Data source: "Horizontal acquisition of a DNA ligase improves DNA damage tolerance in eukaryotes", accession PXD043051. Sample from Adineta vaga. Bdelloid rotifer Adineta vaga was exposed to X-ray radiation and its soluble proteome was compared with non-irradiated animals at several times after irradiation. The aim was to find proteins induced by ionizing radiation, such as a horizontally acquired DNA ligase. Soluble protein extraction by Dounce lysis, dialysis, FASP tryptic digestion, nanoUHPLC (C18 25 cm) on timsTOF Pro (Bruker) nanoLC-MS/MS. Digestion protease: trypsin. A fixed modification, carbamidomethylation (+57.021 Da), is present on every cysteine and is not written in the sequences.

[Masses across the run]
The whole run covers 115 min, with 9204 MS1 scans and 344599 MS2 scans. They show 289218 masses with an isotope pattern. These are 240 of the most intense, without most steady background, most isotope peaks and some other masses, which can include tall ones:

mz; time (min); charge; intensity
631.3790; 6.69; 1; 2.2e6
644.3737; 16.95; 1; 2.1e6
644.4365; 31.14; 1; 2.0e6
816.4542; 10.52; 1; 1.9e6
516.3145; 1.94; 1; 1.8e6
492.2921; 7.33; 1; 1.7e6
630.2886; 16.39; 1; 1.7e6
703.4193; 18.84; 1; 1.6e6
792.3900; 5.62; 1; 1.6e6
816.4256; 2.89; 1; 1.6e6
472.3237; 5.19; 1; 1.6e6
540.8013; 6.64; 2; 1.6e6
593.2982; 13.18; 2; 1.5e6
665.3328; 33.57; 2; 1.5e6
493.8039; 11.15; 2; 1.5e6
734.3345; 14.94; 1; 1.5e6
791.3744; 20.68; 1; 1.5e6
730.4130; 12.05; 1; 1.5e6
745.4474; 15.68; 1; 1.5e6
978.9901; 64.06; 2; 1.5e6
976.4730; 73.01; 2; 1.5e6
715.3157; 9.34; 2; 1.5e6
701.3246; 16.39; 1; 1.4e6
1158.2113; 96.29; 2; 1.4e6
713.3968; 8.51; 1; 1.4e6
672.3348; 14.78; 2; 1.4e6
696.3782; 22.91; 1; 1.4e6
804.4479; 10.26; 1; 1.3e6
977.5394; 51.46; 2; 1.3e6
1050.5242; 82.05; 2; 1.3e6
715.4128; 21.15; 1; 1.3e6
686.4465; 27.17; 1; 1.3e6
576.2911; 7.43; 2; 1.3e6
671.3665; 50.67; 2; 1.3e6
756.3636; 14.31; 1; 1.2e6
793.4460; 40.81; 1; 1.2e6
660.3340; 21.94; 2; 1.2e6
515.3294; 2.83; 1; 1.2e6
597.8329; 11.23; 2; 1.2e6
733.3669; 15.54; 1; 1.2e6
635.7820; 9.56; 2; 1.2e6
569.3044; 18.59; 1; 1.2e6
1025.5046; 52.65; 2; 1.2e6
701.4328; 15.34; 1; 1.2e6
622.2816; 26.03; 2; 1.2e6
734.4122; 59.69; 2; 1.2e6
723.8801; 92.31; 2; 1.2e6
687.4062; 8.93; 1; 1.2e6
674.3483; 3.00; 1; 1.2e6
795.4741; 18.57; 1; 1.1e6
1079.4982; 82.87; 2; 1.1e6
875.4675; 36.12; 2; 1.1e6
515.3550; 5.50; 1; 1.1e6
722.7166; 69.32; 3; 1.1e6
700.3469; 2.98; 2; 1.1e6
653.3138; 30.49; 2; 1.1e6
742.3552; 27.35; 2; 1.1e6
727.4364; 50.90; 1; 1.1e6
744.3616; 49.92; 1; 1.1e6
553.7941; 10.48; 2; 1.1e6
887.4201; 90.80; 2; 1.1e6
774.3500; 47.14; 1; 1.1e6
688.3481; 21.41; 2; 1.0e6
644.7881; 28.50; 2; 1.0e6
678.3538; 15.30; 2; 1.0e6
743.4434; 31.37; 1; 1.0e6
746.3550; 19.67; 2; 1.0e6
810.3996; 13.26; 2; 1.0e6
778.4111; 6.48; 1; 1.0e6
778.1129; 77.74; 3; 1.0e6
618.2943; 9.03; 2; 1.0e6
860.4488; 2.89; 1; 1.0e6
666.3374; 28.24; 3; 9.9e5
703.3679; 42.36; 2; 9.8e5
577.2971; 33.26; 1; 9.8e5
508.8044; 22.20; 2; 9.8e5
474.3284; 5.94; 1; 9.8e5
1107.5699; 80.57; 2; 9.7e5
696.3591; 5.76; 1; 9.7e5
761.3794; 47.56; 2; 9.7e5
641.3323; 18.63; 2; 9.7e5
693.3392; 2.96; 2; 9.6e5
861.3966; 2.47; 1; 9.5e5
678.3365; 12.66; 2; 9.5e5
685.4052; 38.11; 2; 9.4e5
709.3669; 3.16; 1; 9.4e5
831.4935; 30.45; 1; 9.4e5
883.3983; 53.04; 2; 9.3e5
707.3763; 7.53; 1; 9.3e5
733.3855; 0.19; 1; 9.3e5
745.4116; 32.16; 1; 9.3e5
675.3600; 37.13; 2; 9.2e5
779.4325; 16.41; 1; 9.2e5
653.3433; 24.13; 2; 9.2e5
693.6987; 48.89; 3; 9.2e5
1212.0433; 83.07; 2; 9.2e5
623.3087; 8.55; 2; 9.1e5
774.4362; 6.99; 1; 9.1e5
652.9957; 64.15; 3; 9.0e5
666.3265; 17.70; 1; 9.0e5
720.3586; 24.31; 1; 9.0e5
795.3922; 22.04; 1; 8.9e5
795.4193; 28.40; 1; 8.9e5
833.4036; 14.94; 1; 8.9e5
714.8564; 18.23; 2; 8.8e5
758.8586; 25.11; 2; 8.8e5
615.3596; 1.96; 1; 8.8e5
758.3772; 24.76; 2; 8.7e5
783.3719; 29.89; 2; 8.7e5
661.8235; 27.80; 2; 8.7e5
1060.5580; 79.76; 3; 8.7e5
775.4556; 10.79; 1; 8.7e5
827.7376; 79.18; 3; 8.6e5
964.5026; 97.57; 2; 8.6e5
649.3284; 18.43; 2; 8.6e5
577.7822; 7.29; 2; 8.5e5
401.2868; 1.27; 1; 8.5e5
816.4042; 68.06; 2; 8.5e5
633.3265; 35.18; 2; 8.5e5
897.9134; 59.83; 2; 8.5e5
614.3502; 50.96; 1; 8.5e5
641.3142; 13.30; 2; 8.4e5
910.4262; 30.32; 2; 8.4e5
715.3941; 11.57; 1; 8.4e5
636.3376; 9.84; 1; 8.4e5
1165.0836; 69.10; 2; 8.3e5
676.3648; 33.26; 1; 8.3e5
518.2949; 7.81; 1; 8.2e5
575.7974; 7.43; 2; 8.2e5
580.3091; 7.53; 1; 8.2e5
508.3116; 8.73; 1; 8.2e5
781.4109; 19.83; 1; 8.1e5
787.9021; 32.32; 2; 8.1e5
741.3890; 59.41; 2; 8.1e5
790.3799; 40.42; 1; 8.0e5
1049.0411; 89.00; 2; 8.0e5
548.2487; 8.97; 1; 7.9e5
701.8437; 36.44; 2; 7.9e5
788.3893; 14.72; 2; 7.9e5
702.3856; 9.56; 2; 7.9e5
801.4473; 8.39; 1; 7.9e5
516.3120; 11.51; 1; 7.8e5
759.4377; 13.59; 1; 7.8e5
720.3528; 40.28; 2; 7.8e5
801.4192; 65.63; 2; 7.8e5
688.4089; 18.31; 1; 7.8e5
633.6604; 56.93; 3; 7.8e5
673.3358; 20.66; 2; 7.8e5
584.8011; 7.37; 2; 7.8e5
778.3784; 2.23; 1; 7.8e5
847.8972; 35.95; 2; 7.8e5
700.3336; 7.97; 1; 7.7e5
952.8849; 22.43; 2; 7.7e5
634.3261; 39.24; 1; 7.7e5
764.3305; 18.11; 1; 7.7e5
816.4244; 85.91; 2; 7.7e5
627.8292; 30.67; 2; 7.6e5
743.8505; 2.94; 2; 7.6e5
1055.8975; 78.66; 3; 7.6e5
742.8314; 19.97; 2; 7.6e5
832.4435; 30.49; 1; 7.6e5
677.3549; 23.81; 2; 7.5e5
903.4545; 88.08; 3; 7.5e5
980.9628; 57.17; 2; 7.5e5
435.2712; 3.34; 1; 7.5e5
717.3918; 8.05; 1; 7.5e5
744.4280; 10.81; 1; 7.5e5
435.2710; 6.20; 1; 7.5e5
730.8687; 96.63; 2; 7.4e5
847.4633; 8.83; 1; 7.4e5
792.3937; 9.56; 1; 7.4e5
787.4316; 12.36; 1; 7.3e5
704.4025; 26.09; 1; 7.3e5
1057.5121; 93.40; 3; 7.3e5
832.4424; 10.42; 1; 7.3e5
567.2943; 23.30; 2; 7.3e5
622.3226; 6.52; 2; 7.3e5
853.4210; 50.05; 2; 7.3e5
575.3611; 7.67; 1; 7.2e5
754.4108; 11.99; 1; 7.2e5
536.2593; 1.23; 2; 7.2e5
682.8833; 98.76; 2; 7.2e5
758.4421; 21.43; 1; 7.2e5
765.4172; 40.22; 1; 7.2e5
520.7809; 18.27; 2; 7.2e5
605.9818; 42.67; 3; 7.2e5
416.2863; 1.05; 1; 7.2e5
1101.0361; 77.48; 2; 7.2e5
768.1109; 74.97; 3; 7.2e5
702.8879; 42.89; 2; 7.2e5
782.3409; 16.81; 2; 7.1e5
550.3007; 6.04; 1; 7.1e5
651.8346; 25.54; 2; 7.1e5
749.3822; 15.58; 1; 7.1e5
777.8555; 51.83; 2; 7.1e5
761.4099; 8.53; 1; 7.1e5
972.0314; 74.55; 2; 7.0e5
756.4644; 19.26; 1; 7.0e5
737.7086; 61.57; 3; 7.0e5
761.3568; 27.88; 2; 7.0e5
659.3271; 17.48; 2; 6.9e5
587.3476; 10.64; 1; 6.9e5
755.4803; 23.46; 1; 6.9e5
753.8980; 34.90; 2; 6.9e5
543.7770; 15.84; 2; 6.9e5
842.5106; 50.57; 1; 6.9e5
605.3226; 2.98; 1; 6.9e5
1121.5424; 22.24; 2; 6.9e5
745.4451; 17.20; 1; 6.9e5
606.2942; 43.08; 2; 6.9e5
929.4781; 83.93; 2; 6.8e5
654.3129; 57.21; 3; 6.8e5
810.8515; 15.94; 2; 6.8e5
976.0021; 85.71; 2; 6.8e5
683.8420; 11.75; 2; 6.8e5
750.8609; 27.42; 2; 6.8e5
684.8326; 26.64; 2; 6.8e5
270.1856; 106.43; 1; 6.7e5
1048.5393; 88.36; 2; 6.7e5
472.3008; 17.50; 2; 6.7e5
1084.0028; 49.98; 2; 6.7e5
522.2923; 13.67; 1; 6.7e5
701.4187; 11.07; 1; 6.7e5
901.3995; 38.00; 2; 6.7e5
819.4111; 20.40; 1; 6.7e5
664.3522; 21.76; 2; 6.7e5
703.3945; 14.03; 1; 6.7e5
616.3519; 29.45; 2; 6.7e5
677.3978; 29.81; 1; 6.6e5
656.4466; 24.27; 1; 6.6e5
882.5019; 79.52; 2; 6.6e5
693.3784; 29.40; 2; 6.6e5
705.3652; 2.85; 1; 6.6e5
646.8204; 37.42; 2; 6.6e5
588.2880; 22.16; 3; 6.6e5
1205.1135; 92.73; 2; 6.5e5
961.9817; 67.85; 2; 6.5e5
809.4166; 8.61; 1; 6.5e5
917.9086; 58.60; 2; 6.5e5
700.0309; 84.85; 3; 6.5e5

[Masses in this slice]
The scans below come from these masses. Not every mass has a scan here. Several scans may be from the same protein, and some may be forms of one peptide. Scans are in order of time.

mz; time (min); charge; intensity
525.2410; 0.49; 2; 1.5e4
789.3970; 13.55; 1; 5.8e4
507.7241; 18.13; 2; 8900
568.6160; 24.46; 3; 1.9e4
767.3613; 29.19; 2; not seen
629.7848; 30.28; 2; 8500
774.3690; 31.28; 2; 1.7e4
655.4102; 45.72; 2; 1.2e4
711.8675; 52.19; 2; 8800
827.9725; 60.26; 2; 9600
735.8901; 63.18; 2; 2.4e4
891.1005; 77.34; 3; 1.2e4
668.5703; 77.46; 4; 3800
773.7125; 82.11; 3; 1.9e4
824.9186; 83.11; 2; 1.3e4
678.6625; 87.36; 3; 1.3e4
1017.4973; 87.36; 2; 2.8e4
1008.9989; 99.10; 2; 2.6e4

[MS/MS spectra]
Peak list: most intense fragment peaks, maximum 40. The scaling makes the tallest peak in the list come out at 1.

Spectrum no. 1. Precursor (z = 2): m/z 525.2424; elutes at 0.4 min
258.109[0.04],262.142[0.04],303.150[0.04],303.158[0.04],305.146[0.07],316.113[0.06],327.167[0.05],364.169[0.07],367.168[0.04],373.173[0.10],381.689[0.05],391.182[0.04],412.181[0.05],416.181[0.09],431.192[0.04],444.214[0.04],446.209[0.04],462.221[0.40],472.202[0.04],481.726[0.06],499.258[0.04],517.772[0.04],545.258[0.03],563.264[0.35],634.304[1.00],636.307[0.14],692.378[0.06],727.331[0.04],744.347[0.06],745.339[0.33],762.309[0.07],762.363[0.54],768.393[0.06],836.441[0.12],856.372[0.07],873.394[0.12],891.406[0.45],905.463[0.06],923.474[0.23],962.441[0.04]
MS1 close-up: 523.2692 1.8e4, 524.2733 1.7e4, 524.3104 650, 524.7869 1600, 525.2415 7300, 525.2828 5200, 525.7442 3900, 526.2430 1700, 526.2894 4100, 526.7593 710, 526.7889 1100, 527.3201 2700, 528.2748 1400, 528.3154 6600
Best hit: SAEQATAEDK, almost certain, 99%
Protein: Vesicle-fusing ATPase (EDS130_LOCUS26392, A0A814XUQ0, Adineta ricciae)
Ion assignments: 262.142: y2, 391.182: y3, 462.221: y4, 563.264: y5, 634.304: y6, 762.363: y7, 381.689: y7++, 891.406: y8, 446.209: y8++, 962.441: y9, 481.726: y9++, 416.181: b4, 373.173: y3-H2O, 444.214: y4-H2O, 545.258: y5-H2O, 744.347: y7-H2O, 745.339: y7-NH3, 873.394: y8-H2O, 258.109: internal EQ, 316.113: internal AED

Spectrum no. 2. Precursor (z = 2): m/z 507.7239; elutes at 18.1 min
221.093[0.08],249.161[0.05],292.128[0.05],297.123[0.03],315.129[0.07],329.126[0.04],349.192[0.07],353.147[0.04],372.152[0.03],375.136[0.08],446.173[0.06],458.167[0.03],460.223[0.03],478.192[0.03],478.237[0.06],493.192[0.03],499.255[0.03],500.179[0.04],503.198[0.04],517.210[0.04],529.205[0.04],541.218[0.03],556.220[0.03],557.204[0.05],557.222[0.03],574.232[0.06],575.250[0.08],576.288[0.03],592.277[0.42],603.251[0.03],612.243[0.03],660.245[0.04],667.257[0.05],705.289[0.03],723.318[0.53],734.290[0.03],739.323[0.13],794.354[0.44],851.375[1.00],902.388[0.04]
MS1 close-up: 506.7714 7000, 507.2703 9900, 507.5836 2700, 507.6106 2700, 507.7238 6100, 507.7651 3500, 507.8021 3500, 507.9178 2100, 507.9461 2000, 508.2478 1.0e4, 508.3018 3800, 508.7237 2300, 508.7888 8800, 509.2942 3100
Best hit: YGAMNEAMK, almost certain, 99%
Protein: Vesicle-fusing ATPase (EDS130_LOCUS26392, A0A814XUQ0, Adineta ricciae)
Ion assignments: 349.192: y3, 478.237: y4, 592.277: y5, 723.318: y6, 794.354: y7, 851.375: y8, 221.093: b2, 292.128: b3, 460.223: y4-H2O, 575.250: y5-NH3, 315.129: internal NEA, 375.136: internal MNE, 446.173: internal AMNE

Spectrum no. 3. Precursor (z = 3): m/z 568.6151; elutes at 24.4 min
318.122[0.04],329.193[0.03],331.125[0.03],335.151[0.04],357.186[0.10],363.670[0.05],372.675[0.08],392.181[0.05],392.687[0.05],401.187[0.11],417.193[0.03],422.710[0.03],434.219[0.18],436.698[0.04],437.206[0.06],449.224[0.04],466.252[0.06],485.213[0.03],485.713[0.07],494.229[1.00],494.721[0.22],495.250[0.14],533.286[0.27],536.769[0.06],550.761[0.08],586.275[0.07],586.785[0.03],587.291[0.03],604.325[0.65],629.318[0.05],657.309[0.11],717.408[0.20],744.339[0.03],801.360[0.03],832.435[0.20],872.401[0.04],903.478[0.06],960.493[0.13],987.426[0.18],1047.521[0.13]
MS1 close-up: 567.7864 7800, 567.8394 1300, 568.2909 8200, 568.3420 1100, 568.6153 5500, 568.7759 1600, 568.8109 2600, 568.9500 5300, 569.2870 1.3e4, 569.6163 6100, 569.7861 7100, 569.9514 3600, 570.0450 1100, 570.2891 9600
Best hit: RAEHYSGADIAVVCR, almost certain, 99%
Protein: a variant or close relative of Vesicle-fusing ATPase (EDS130_LOCUS26392, A0A814XUQ0, Adineta ricciae)
Ion assignments: 335.151: y2, 434.219: y3, 533.286: y4, 604.325: y5, 717.408: y6, 832.435: y7, 903.478: y8, 960.493: y9, 1047.521: y10, 357.186: b3, 657.309: b5, 744.339: b6, 372.675: b6++, 801.360: b7, 401.187: b7++, 872.401: b8, 436.698: b8++, 987.426: b9, 550.761: b10++, 586.275: b11++, 318.122: y2-NH3, 417.193: y3-NH3, 587.291: y5-NH3, 363.670: b6-H2O++, 392.181: b7-H2O++, 485.213: b9-H2O++, 485.713: b9-NH3++, 329.193: a3, 629.318: a5, 331.125: internal SGAD

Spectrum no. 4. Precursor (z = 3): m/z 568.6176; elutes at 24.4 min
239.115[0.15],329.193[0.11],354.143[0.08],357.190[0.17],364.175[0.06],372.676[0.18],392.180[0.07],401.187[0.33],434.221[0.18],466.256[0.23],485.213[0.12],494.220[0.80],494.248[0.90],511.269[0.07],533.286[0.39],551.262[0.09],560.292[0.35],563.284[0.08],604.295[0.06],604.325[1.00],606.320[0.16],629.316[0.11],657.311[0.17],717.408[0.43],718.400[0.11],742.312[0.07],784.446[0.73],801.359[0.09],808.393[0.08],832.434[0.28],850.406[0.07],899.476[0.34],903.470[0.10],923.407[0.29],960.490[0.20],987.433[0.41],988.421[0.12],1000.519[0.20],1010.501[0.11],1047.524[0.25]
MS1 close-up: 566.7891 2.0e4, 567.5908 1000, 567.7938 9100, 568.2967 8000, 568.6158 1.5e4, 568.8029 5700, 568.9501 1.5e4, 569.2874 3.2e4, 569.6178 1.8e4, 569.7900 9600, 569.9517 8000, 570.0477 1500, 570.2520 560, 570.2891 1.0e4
The same precursor as scan 3 and at about the same time. The peaks in common include scan 3's y3, y4, y5, y6, y7, y8, y9 and y10.
Best hit: RAEHYSGADIAVVCR, almost certain, 99%
Protein: a variant or close relative of Vesicle-fusing ATPase (EDS130_LOCUS26392, A0A814XUQ0, Adineta ricciae)
Ion assignments: 434.221: y3, 533.286: y4, 604.325: y5, 717.408: y6, 832.434: y7, 903.470: y8, 960.490: y9, 1047.524: y10, 357.190: b3, 494.248: b4, 657.311: b5, 372.676: b6++, 801.359: b7, 401.187: b7++, 987.433: b9, 494.220: b9++, 239.115: b4-NH3++, 392.180: b7-H2O++, 485.213: b9-H2O++, 329.193: a3, 466.256: a4, 629.316: a5

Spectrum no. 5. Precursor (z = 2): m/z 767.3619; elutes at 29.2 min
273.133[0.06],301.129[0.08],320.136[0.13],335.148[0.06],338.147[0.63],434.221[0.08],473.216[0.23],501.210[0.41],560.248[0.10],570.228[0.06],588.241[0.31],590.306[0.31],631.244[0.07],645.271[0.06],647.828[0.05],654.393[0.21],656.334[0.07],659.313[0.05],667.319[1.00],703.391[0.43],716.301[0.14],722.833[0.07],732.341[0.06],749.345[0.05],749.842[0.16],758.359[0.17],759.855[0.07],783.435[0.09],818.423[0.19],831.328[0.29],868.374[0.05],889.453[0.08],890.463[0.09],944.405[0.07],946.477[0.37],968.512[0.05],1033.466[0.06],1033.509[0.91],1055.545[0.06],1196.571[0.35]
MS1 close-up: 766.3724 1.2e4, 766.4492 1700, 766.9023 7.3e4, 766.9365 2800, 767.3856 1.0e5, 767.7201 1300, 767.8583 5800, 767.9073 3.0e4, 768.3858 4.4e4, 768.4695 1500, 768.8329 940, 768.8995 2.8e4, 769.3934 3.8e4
Best hit: not identified

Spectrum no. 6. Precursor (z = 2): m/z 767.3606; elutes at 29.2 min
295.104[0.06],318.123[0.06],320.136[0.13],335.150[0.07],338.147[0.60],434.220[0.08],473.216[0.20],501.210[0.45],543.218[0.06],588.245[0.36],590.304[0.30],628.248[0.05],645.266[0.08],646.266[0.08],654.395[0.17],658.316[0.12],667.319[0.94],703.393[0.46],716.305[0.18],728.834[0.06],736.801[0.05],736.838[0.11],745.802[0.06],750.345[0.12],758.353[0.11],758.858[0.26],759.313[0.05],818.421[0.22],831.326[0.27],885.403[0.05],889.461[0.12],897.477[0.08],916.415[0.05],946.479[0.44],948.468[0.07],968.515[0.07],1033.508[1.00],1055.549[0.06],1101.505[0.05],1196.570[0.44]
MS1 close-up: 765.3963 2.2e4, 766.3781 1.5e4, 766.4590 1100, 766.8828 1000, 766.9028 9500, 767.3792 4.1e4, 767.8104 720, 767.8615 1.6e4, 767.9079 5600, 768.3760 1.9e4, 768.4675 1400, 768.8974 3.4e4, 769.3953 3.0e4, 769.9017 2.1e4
Best hit: not identified

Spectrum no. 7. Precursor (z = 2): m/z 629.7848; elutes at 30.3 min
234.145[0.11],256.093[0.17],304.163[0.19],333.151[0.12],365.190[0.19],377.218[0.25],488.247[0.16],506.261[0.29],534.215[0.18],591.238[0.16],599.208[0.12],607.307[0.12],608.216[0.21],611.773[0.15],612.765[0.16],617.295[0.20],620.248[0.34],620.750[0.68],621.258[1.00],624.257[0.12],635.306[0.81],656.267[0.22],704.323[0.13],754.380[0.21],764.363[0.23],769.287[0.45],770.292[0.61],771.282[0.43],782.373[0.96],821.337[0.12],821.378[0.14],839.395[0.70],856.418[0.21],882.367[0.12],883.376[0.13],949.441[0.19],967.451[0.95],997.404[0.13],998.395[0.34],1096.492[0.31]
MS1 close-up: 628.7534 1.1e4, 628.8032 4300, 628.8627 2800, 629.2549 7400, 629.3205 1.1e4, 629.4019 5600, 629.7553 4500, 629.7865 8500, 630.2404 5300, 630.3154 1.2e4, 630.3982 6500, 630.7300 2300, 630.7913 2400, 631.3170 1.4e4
Best hit: KFTEEFGQEGS, almost certain, 99%
Protein: Vesicle-fusing ATPase (EDS130_LOCUS26392, A0A814XUQ0, Adineta ricciae)
Ion assignments: 624.257: y6, 377.218: b3, 506.261: b4, 635.306: b5, 782.373: b6, 839.395: b7, 967.451: b8, 1096.492: b9, 488.247: b4-H2O, 617.295: b5-H2O, 764.363: b6-H2O, 821.378: b7-H2O, 949.441: b8-H2O, 607.307: a5, 754.380: a6

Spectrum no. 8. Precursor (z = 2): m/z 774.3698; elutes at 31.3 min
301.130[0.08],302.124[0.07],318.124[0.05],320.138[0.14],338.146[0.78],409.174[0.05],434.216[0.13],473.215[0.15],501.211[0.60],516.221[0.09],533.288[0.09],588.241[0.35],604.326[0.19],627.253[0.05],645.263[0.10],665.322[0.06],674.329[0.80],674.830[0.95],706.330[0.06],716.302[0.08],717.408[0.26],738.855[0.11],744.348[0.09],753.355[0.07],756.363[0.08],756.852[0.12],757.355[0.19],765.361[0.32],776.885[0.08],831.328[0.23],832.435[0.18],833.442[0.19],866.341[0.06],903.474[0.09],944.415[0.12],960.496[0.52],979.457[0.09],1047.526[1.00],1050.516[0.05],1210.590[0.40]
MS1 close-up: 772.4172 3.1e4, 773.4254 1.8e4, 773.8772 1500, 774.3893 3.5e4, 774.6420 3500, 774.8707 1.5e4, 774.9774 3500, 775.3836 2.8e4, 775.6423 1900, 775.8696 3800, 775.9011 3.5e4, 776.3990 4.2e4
Against scan 3, this peptide measures about 156.10 Da lighter. The peaks in common include scan 3's y3, y4, y5, y6, y7, y8, y9 and y10. Moved by the same mass: scan 3's b5 to 501.211 (b4 here), b6 to 588.241 (b5 here), b7 to 645.263 (b6 here), b8 to 716.302 (b7 here), b9 to 831.328 (b8 here).
Best hit: AEHYSGADIAVVCR, almost certain, 99%
Protein: a variant or close relative of Vesicle-fusing ATPase (EDS130_LOCUS26392, A0A814XUQ0, Adineta ricciae)
Ion assignments: 434.216: y3, 533.288: y4, 604.326: y5, 717.408: y6, 832.435: y7, 903.474: y8, 960.496: y9, 1047.526: y10, 1210.590: y11, 674.329: y12++, 738.855: y13++, 338.146: b3, 501.211: b4, 588.241: b5, 645.263: b6, 716.302: b7, 831.328: b8, 944.415: b9, 318.124: y2-NH3, 665.322: y12-H2O++, 320.138: b3-H2O, 627.253: b6-H2O, 473.215: a4, 765.361: precursor-H2O++, 301.130: internal HY, 674.830: y12++ 13C, 833.442: y7 13C

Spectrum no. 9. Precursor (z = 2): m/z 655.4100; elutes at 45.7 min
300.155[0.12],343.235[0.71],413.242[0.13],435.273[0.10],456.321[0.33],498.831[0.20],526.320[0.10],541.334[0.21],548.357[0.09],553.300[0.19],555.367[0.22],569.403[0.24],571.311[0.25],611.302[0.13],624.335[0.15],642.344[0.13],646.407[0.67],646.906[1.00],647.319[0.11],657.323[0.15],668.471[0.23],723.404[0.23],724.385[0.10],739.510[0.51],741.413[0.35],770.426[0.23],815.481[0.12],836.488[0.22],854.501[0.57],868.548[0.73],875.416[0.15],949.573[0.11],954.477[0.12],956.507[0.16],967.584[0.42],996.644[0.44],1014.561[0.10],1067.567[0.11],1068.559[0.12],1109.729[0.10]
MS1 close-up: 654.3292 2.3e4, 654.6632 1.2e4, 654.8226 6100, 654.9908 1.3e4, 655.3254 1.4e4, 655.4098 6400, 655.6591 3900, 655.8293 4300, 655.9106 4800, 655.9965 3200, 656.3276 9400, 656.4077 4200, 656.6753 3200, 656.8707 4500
Best hit: EALKEAVILPVK, almost certain, 99%
Protein: Vesicle-fusing ATPase (EDS130_LOCUS26392, A0A814XUQ0, Adineta ricciae)
Ion assignments: 343.235: y3, 456.321: y4, 569.403: y5, 668.471: y6, 739.510: y7, 868.548: y8, 996.644: y9, 498.831: y9++, 1109.729: y10, 555.367: y10++, 571.311: b5, 642.344: b6, 741.413: b7, 854.501: b8, 967.584: b9, 553.300: b5-H2O, 624.335: b6-H2O, 723.404: b7-H2O, 724.385: b7-NH3, 836.488: b8-H2O, 949.573: b9-H2O, 646.407: precursor-H2O++, 646.906: precursor-NH3++, 300.155: internal EAV, 413.242: internal EAVI

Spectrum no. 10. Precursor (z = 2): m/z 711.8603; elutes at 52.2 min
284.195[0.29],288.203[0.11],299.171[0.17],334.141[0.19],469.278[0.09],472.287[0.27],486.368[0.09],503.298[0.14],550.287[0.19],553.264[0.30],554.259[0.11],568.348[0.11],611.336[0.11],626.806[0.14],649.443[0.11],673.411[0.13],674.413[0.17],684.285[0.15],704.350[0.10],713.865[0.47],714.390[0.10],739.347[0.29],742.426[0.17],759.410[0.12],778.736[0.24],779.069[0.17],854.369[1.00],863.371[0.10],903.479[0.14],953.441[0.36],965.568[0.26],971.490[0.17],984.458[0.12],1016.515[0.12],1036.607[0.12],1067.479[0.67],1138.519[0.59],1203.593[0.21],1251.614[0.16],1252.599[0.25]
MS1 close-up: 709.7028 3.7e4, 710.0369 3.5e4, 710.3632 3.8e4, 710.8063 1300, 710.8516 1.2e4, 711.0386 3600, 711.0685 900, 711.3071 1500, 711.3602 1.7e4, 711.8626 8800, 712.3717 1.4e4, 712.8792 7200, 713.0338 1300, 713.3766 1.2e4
Best hit: unidentified

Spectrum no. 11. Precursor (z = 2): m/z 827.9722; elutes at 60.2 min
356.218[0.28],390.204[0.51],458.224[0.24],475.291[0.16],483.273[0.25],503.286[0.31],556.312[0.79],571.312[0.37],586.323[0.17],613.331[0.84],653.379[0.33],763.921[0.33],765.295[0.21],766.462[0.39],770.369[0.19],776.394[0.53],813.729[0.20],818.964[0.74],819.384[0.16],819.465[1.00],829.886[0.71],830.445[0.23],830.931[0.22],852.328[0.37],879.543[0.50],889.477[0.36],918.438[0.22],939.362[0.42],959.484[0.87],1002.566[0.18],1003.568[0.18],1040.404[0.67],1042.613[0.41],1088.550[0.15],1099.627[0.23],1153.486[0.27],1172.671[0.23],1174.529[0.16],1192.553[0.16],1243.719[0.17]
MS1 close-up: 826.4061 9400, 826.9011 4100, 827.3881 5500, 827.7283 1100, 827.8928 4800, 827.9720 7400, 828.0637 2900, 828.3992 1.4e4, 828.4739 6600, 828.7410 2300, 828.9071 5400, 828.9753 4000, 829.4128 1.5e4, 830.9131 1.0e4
Best hit: KPWAGILLYGPPGTGK, almost certain, 99%
Protein: Vesicle-fusing ATPase (EDS130_LOCUS26392, A0A814XUQ0, Adineta ricciae)
Ion assignments: 556.312: y6, 613.331: y7, 776.394: y8, 889.477: y9, 1002.566: y10, 1172.671: y12, 1243.719: y13, 763.921: y15++, 483.273: b4, 653.379: b6, 766.462: b7, 879.543: b8, 1042.613: b9, 1099.627: b10, 818.964: precursor-H2O++, 819.465: precursor-NH3++, 1003.568: y10 13C

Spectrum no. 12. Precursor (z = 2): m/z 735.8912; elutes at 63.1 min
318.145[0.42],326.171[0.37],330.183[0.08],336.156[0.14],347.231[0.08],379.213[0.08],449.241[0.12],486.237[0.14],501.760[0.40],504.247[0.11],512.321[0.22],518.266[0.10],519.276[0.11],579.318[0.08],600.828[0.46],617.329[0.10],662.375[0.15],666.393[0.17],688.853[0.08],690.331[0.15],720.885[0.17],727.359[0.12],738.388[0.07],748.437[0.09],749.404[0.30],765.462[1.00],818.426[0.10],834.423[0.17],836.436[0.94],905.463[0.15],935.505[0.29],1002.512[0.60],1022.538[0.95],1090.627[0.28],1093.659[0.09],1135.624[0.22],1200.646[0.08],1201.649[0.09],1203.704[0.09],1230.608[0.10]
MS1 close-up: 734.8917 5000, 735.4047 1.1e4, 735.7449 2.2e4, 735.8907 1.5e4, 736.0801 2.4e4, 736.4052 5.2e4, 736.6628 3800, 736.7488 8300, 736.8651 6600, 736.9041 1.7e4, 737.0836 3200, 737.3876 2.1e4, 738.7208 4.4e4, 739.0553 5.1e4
Best hit: STFISVSSSDLLSK, almost certain, 99%
Protein: Vesicle-fusing ATPase (EDS130_LOCUS26392, A0A814XUQ0, Adineta ricciae)
Ion assignments: 347.231: y3, 662.375: y6, 749.404: y7, 836.436: y8, 935.505: y9, 1022.538: y10, 1135.624: y11, 336.156: b3, 449.241: b4, 818.426: y8-H2O, 318.145: b3-H2O, 518.266: b5-H2O, 617.329: b6-H2O

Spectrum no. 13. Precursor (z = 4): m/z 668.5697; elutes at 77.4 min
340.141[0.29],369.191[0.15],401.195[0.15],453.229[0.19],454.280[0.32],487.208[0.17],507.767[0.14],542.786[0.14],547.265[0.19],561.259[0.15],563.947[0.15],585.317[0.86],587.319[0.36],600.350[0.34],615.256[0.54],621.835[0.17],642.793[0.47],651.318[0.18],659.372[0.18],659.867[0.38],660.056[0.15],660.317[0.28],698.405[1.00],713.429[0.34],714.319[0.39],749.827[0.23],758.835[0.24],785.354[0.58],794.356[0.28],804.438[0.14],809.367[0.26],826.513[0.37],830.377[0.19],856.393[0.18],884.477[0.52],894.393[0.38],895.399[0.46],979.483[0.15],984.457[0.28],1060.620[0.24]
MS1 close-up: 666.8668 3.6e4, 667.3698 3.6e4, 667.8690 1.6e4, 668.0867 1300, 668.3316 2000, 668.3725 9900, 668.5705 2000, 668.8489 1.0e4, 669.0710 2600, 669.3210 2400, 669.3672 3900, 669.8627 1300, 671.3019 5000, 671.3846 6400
Best hit: AHNYEVAAQHYMTAAEWLMHAVK, almost certain, 99%
Protein: a variant or close relative of Vesicle-fusing ATPase (EDS130_LOCUS26392, A0A814XUQ0, Adineta ricciae)
Ion assignments: 454.280: y4, 585.317: y5, 698.405: y6, 884.477: y7, 542.786: y9++, 979.483: y17++, 615.256: b5, 714.319: b6, 785.354: b7, 856.393: b8, 984.457: b9, 561.259: b10++, 642.793: b11++, 758.835: b13++, 794.356: b14++, 894.393: b16++, 809.367: b21+++, 749.827: b13-H2O++, 453.229: internal LMHA

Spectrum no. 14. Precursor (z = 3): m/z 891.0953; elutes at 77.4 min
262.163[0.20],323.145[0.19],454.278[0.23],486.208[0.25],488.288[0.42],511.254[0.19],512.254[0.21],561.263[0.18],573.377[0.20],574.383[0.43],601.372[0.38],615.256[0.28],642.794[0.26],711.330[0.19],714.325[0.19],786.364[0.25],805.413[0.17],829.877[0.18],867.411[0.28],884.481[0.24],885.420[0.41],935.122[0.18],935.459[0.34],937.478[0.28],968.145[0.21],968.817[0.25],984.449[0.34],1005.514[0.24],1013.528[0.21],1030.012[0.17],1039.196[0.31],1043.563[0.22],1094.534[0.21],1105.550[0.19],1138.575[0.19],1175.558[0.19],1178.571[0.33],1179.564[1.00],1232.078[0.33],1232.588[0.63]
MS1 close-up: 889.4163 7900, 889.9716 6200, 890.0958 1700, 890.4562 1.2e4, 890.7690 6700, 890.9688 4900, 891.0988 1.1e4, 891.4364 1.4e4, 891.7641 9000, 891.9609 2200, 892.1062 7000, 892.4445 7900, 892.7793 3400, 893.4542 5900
The same neutral mass as scan 13, in a different charge state and at about the same time. The peaks in common include that scan's b5, b6, b9, b10++, b11++, y4 and y7.
Best hit: AHNYEVAAQHYMTAAEWLMHAVK, almost certain, 99%
Protein: a variant or close relative of Vesicle-fusing ATPase (EDS130_LOCUS26392, A0A814XUQ0, Adineta ricciae)
Ion assignments: 454.278: y4, 884.481: y7, 1013.528: y8, 1232.078: y21++, 867.411: y22+++, 323.145: b3, 486.208: b4, 615.256: b5, 714.325: b6, 984.449: b9, 561.263: b10++, 642.794: b11++, 829.877: b15++, 1138.575: y10-NH3, 935.459: y16-NH3++, 885.420: precursor-NH3+++, 1232.588: y21++ 13C

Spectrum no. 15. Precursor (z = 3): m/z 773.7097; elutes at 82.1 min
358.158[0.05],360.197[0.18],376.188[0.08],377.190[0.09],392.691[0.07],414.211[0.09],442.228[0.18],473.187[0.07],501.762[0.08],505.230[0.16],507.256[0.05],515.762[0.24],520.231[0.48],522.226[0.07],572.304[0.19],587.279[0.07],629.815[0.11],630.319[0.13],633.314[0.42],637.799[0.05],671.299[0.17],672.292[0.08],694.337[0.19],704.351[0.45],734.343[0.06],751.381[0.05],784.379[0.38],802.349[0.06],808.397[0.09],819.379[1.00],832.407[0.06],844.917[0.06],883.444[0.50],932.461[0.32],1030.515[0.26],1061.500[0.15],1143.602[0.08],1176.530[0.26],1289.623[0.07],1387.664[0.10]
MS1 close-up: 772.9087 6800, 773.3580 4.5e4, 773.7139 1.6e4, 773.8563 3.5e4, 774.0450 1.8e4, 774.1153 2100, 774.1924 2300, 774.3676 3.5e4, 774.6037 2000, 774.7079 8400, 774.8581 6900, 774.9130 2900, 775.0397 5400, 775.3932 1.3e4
Best hit: ERQPCIVFIDEIDALCGQR, almost certain, 99%
Protein: Vesicle-fusing ATPase (EDS130_LOCUS26392, A0A814XUQ0, Adineta ricciae)
Ion assignments: 360.197: y3, 520.231: y4, 633.314: y5, 704.351: y6, 819.379: y7, 932.461: y8, 1061.500: y9, 1176.530: y10, 1289.623: y11, 414.211: b3, 671.299: b5, 784.379: b6, 392.691: b6++, 883.444: b7, 442.228: b7++, 1030.515: b8, 515.762: b8++, 1143.602: b9, 572.304: b9++, 629.815: b10++, 1387.664: b11, 694.337: b11++, 808.397: b13++, 802.349: y7-NH3, 507.256: b8-NH3++, 358.158: internal IDE, 376.188: internal FID, 473.187: internal DEID, 505.230: internal FIDE, 630.319: b10++ 13C

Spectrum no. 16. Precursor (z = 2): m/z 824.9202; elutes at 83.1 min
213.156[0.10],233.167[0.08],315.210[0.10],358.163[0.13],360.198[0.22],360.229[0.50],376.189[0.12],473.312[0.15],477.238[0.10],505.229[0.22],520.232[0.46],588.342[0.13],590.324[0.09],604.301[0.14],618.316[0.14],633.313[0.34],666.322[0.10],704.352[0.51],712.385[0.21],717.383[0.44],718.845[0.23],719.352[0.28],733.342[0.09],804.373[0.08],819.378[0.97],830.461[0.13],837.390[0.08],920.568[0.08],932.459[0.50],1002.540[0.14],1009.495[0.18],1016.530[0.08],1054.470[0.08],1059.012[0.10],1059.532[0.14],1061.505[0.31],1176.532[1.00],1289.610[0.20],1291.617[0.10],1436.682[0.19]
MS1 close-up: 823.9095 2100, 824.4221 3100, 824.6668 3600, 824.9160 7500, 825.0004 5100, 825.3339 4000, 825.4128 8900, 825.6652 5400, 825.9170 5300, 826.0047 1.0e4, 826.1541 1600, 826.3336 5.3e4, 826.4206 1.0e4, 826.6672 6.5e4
Relative to scan 15, this peptide measures about 670.28 Da lighter. The peaks in common include that scan's y4, y5, y6, y7, y8, y9, y10 and y11. Shifted by that mass: scan 15's b7 to 213.156 (b2 here), b8 to 360.229 (b3 here), b9 to 473.312 (b4 here), b11 to 717.383 (b6 here).
Best hit: IVFIDEIDALCGQR, almost certain, 99%
Protein: Vesicle-fusing ATPase (EDS130_LOCUS26392, A0A814XUQ0, Adineta ricciae)
Ion assignments: 360.198: y3, 520.232: y4, 633.313: y5, 704.352: y6, 819.378: y7, 932.459: y8, 1061.505: y9, 1176.532: y10, 1289.610: y11, 1436.682: y12, 718.845: y12++, 213.156: b2, 360.229: b3, 473.312: b4, 588.342: b5, 717.383: b6, 830.461: b7, 1016.530: b9, 358.163: internal IDE, 376.189: internal FID, 505.229: internal FIDE, 719.352: y12++ 13C

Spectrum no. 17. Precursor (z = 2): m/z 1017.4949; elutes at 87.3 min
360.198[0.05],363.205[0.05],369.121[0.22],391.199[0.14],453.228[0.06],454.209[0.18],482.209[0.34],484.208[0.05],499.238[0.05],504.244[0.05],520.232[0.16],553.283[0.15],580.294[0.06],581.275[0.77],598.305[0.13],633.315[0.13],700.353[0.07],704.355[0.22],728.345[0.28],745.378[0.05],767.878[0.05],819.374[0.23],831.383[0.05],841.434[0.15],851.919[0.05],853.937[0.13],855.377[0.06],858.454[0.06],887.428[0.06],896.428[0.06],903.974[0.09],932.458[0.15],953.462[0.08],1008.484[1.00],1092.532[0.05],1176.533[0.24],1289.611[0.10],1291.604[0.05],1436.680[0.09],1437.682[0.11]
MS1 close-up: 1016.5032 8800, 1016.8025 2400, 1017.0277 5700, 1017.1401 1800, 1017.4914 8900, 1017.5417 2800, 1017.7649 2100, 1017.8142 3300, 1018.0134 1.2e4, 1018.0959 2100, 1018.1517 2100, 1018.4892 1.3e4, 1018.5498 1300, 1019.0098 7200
Compared with scan 15, this peptide measures about 285.13 Da lighter. Shared peaks include scan 15's y3, y4, y5, y6, y7, y8, y10 and y11. Shifted by that mass: that scan's b6 to 499.238 (b4 here), b7 to 598.305 (b5 here), b8 to 745.378 (b6 here), b9 to 858.454 (b7 here).
Best hit: QPCIVFIDEIDALCGQR, almost certain, 99%
Protein: Vesicle-fusing ATPase (EDS130_LOCUS26392, A0A814XUQ0, Adineta ricciae)
Ion assignments: 360.198: y3, 520.232: y4, 633.315: y5, 704.355: y6, 819.374: y7, 932.458: y8, 1176.533: y10, 1289.611: y11, 1436.680: y12, 953.462: y16++, 499.238: b4, 598.305: b5, 745.378: b6, 858.454: b7, 896.428: y15-NH3++, 369.121: b3-NH3, 482.209: b4-NH3, 580.294: b5-H2O, 581.275: b5-NH3, 728.345: b6-NH3, 841.434: b7-NH3, 1008.484: precursor-H2O++, 1437.682: y12 13C

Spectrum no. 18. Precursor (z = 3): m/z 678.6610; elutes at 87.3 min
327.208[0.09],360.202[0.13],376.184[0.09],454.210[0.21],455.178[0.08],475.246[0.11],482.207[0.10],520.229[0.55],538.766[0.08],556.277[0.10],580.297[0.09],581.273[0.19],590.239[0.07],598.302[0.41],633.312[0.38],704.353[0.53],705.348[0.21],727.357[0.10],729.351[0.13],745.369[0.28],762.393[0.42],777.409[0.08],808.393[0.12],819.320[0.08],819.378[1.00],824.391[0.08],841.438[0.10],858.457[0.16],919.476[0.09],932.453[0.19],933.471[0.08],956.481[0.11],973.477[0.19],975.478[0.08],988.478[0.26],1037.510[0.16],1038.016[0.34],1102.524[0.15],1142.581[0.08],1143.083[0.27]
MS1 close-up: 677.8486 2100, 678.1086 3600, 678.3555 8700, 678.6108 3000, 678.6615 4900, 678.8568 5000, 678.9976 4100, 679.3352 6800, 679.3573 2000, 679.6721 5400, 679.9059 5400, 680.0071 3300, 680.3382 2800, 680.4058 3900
The same neutral mass as scan 17, in a different charge state and at about the same time. Shared peaks include that scan's b6, b7, y3, y4, y5, y6, y7 and y8.
Best hit: QPCIVFIDEIDALCGQR, almost certain, 99%
Protein: Vesicle-fusing ATPase (EDS130_LOCUS26392, A0A814XUQ0, Adineta ricciae)
Ion assignments: 360.202: y3, 520.229: y4, 633.312: y5, 704.353: y6, 819.378: y7, 932.453: y8, 598.302: b5, 745.369: b6, 858.457: b7, 973.477: b8, 1102.524: b9, 482.207: b4-NH3, 580.297: b5-H2O, 581.273: b5-NH3, 727.357: b6-H2O, 841.438: b7-NH3, 376.184: internal FID

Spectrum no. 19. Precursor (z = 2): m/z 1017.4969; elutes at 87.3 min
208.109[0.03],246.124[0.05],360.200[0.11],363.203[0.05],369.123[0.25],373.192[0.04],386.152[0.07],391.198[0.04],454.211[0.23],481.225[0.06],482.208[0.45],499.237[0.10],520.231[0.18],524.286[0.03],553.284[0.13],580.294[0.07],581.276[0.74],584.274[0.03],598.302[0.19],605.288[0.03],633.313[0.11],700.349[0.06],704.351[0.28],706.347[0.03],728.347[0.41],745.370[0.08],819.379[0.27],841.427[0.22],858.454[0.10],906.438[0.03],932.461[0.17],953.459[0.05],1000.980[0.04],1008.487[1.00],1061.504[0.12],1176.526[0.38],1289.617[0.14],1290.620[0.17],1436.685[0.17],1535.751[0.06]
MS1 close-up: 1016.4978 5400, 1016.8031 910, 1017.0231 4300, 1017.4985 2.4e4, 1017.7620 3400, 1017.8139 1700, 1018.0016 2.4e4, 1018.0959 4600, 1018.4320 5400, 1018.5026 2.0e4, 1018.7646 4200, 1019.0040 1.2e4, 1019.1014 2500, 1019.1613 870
The same precursor as scan 17 and at about the same time. Recurring here: that scan's y5, y6, y7, y8, y10, y11, y12 and y16++.
Best hit: QPCIVFIDEIDALCGQR, almost certain, 99%
Protein: Vesicle-fusing ATPase (EDS130_LOCUS26392, A0A814XUQ0, Adineta ricciae)
Ion assignments: 360.200: y3, 520.231: y4, 633.313: y5, 704.351: y6, 819.379: y7, 932.461: y8, 1061.504: y9, 1176.526: y10, 1289.617: y11, 1436.685: y12, 1535.751: y13, 953.459: y16++, 386.152: b3, 499.237: b4, 598.302: b5, 745.370: b6, 858.454: b7, 208.109: b2-H2O, 369.123: b3-NH3, 481.225: b4-H2O, 482.208: b4-NH3, 580.294: b5-H2O, 581.276: b5-NH3, 728.347: b6-NH3, 841.427: b7-NH3, 1008.487: precursor-H2O++, 373.192: internal CIV, 1290.620: y11 13C

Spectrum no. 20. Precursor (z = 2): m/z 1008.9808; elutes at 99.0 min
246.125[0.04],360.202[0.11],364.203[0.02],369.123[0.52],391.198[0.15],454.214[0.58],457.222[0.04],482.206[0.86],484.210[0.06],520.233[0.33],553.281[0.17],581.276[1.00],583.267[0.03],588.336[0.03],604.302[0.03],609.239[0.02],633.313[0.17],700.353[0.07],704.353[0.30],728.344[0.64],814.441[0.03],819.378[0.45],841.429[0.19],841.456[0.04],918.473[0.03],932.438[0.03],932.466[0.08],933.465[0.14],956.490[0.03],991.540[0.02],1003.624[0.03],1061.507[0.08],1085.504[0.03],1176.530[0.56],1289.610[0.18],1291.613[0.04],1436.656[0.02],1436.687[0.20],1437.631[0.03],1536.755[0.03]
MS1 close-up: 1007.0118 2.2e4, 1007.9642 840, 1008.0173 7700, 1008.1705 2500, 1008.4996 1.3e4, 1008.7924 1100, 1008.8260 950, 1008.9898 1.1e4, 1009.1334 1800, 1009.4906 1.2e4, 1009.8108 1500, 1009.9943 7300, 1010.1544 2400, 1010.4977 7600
Relative to scan 18, the neutral mass is about 17.01 Da lighter. The peaks in common include that scan's y3, y4, y5, y6, y7 and y8. Shifted by that mass: that scan's b5 to 581.276, b6 to 728.344, b7 to 841.429, b9 to 1085.504.
Best hit: [Gln->pyro-Glu]-QPCIVFIDEIDALCGQR, almost certain, 99%
Protein: Vesicle-fusing ATPase (EDS130_LOCUS26392, A0A814XUQ0, Adineta ricciae)
Ion assignments: 360.202: y3, 520.233: y4, 633.313: y5, 704.353: y6, 819.378: y7, 932.466: y8, 1061.507: y9, 1176.530: y10, 1289.610: y11, 1436.687: y12, 369.123: b3, 482.206: b4, 581.276: b5, 728.344: b6, 841.429: b7, 1085.504: b9, 454.214: a4, 553.281: a5, 700.353: a6

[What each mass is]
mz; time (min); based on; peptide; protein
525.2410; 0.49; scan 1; SAEQATAEDK; Vesicle-fusing ATPase (A0A814XUQ0)
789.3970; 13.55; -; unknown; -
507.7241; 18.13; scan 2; YGAMNEAMK; Vesicle-fusing ATPase (A0A814XUQ0)
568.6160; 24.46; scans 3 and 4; RAEHYSGADIAVVCR; a variant or close relative of Vesicle-fusing ATPase (A0A814XUQ0)
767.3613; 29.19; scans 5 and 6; unknown; -
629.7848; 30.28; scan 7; KFTEEFGQEGS; Vesicle-fusing ATPase (A0A814XUQ0)
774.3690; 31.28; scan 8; AEHYSGADIAVVCR; a variant or close relative of Vesicle-fusing ATPase (A0A814XUQ0)
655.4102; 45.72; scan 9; EALKEAVILPVK; Vesicle-fusing ATPase (A0A814XUQ0)
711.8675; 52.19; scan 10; unknown; -
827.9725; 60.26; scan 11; KPWAGILLYGPPGTGK; Vesicle-fusing ATPase (A0A814XUQ0)
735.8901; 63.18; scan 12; STFISVSSSDLLSK; Vesicle-fusing ATPase (A0A814XUQ0)
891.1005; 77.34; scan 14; AHNYEVAAQHYMTAAEWLMHAVK; a variant or close relative of Vesicle-fusing ATPase (A0A814XUQ0)
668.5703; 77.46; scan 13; AHNYEVAAQHYMTAAEWLMHAVK; a variant or close relative of Vesicle-fusing ATPase (A0A814XUQ0)
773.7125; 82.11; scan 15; ERQPCIVFIDEIDALCGQR; Vesicle-fusing ATPase (A0A814XUQ0)
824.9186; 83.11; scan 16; IVFIDEIDALCGQR; Vesicle-fusing ATPase (A0A814XUQ0)
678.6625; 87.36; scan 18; QPCIVFIDEIDALCGQR; Vesicle-fusing ATPase (A0A814XUQ0)
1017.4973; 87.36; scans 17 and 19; QPCIVFIDEIDALCGQR; Vesicle-fusing ATPase (A0A814XUQ0)
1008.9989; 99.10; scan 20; [Gln->pyro-Glu]-QPCIVFIDEIDALCGQR; Vesicle-fusing ATPase (A0A814XUQ0)

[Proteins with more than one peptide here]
- Scans 1, 2, 3, 4, 7, 8, 9, 11, 12, 13, 14, 15, 16, 17, 18, 19 and 20: 12 peptides of Vesicle-fusing ATPase (EDS130_LOCUS26392, A0A814XUQ0, Adineta ricciae) or of its close relatives.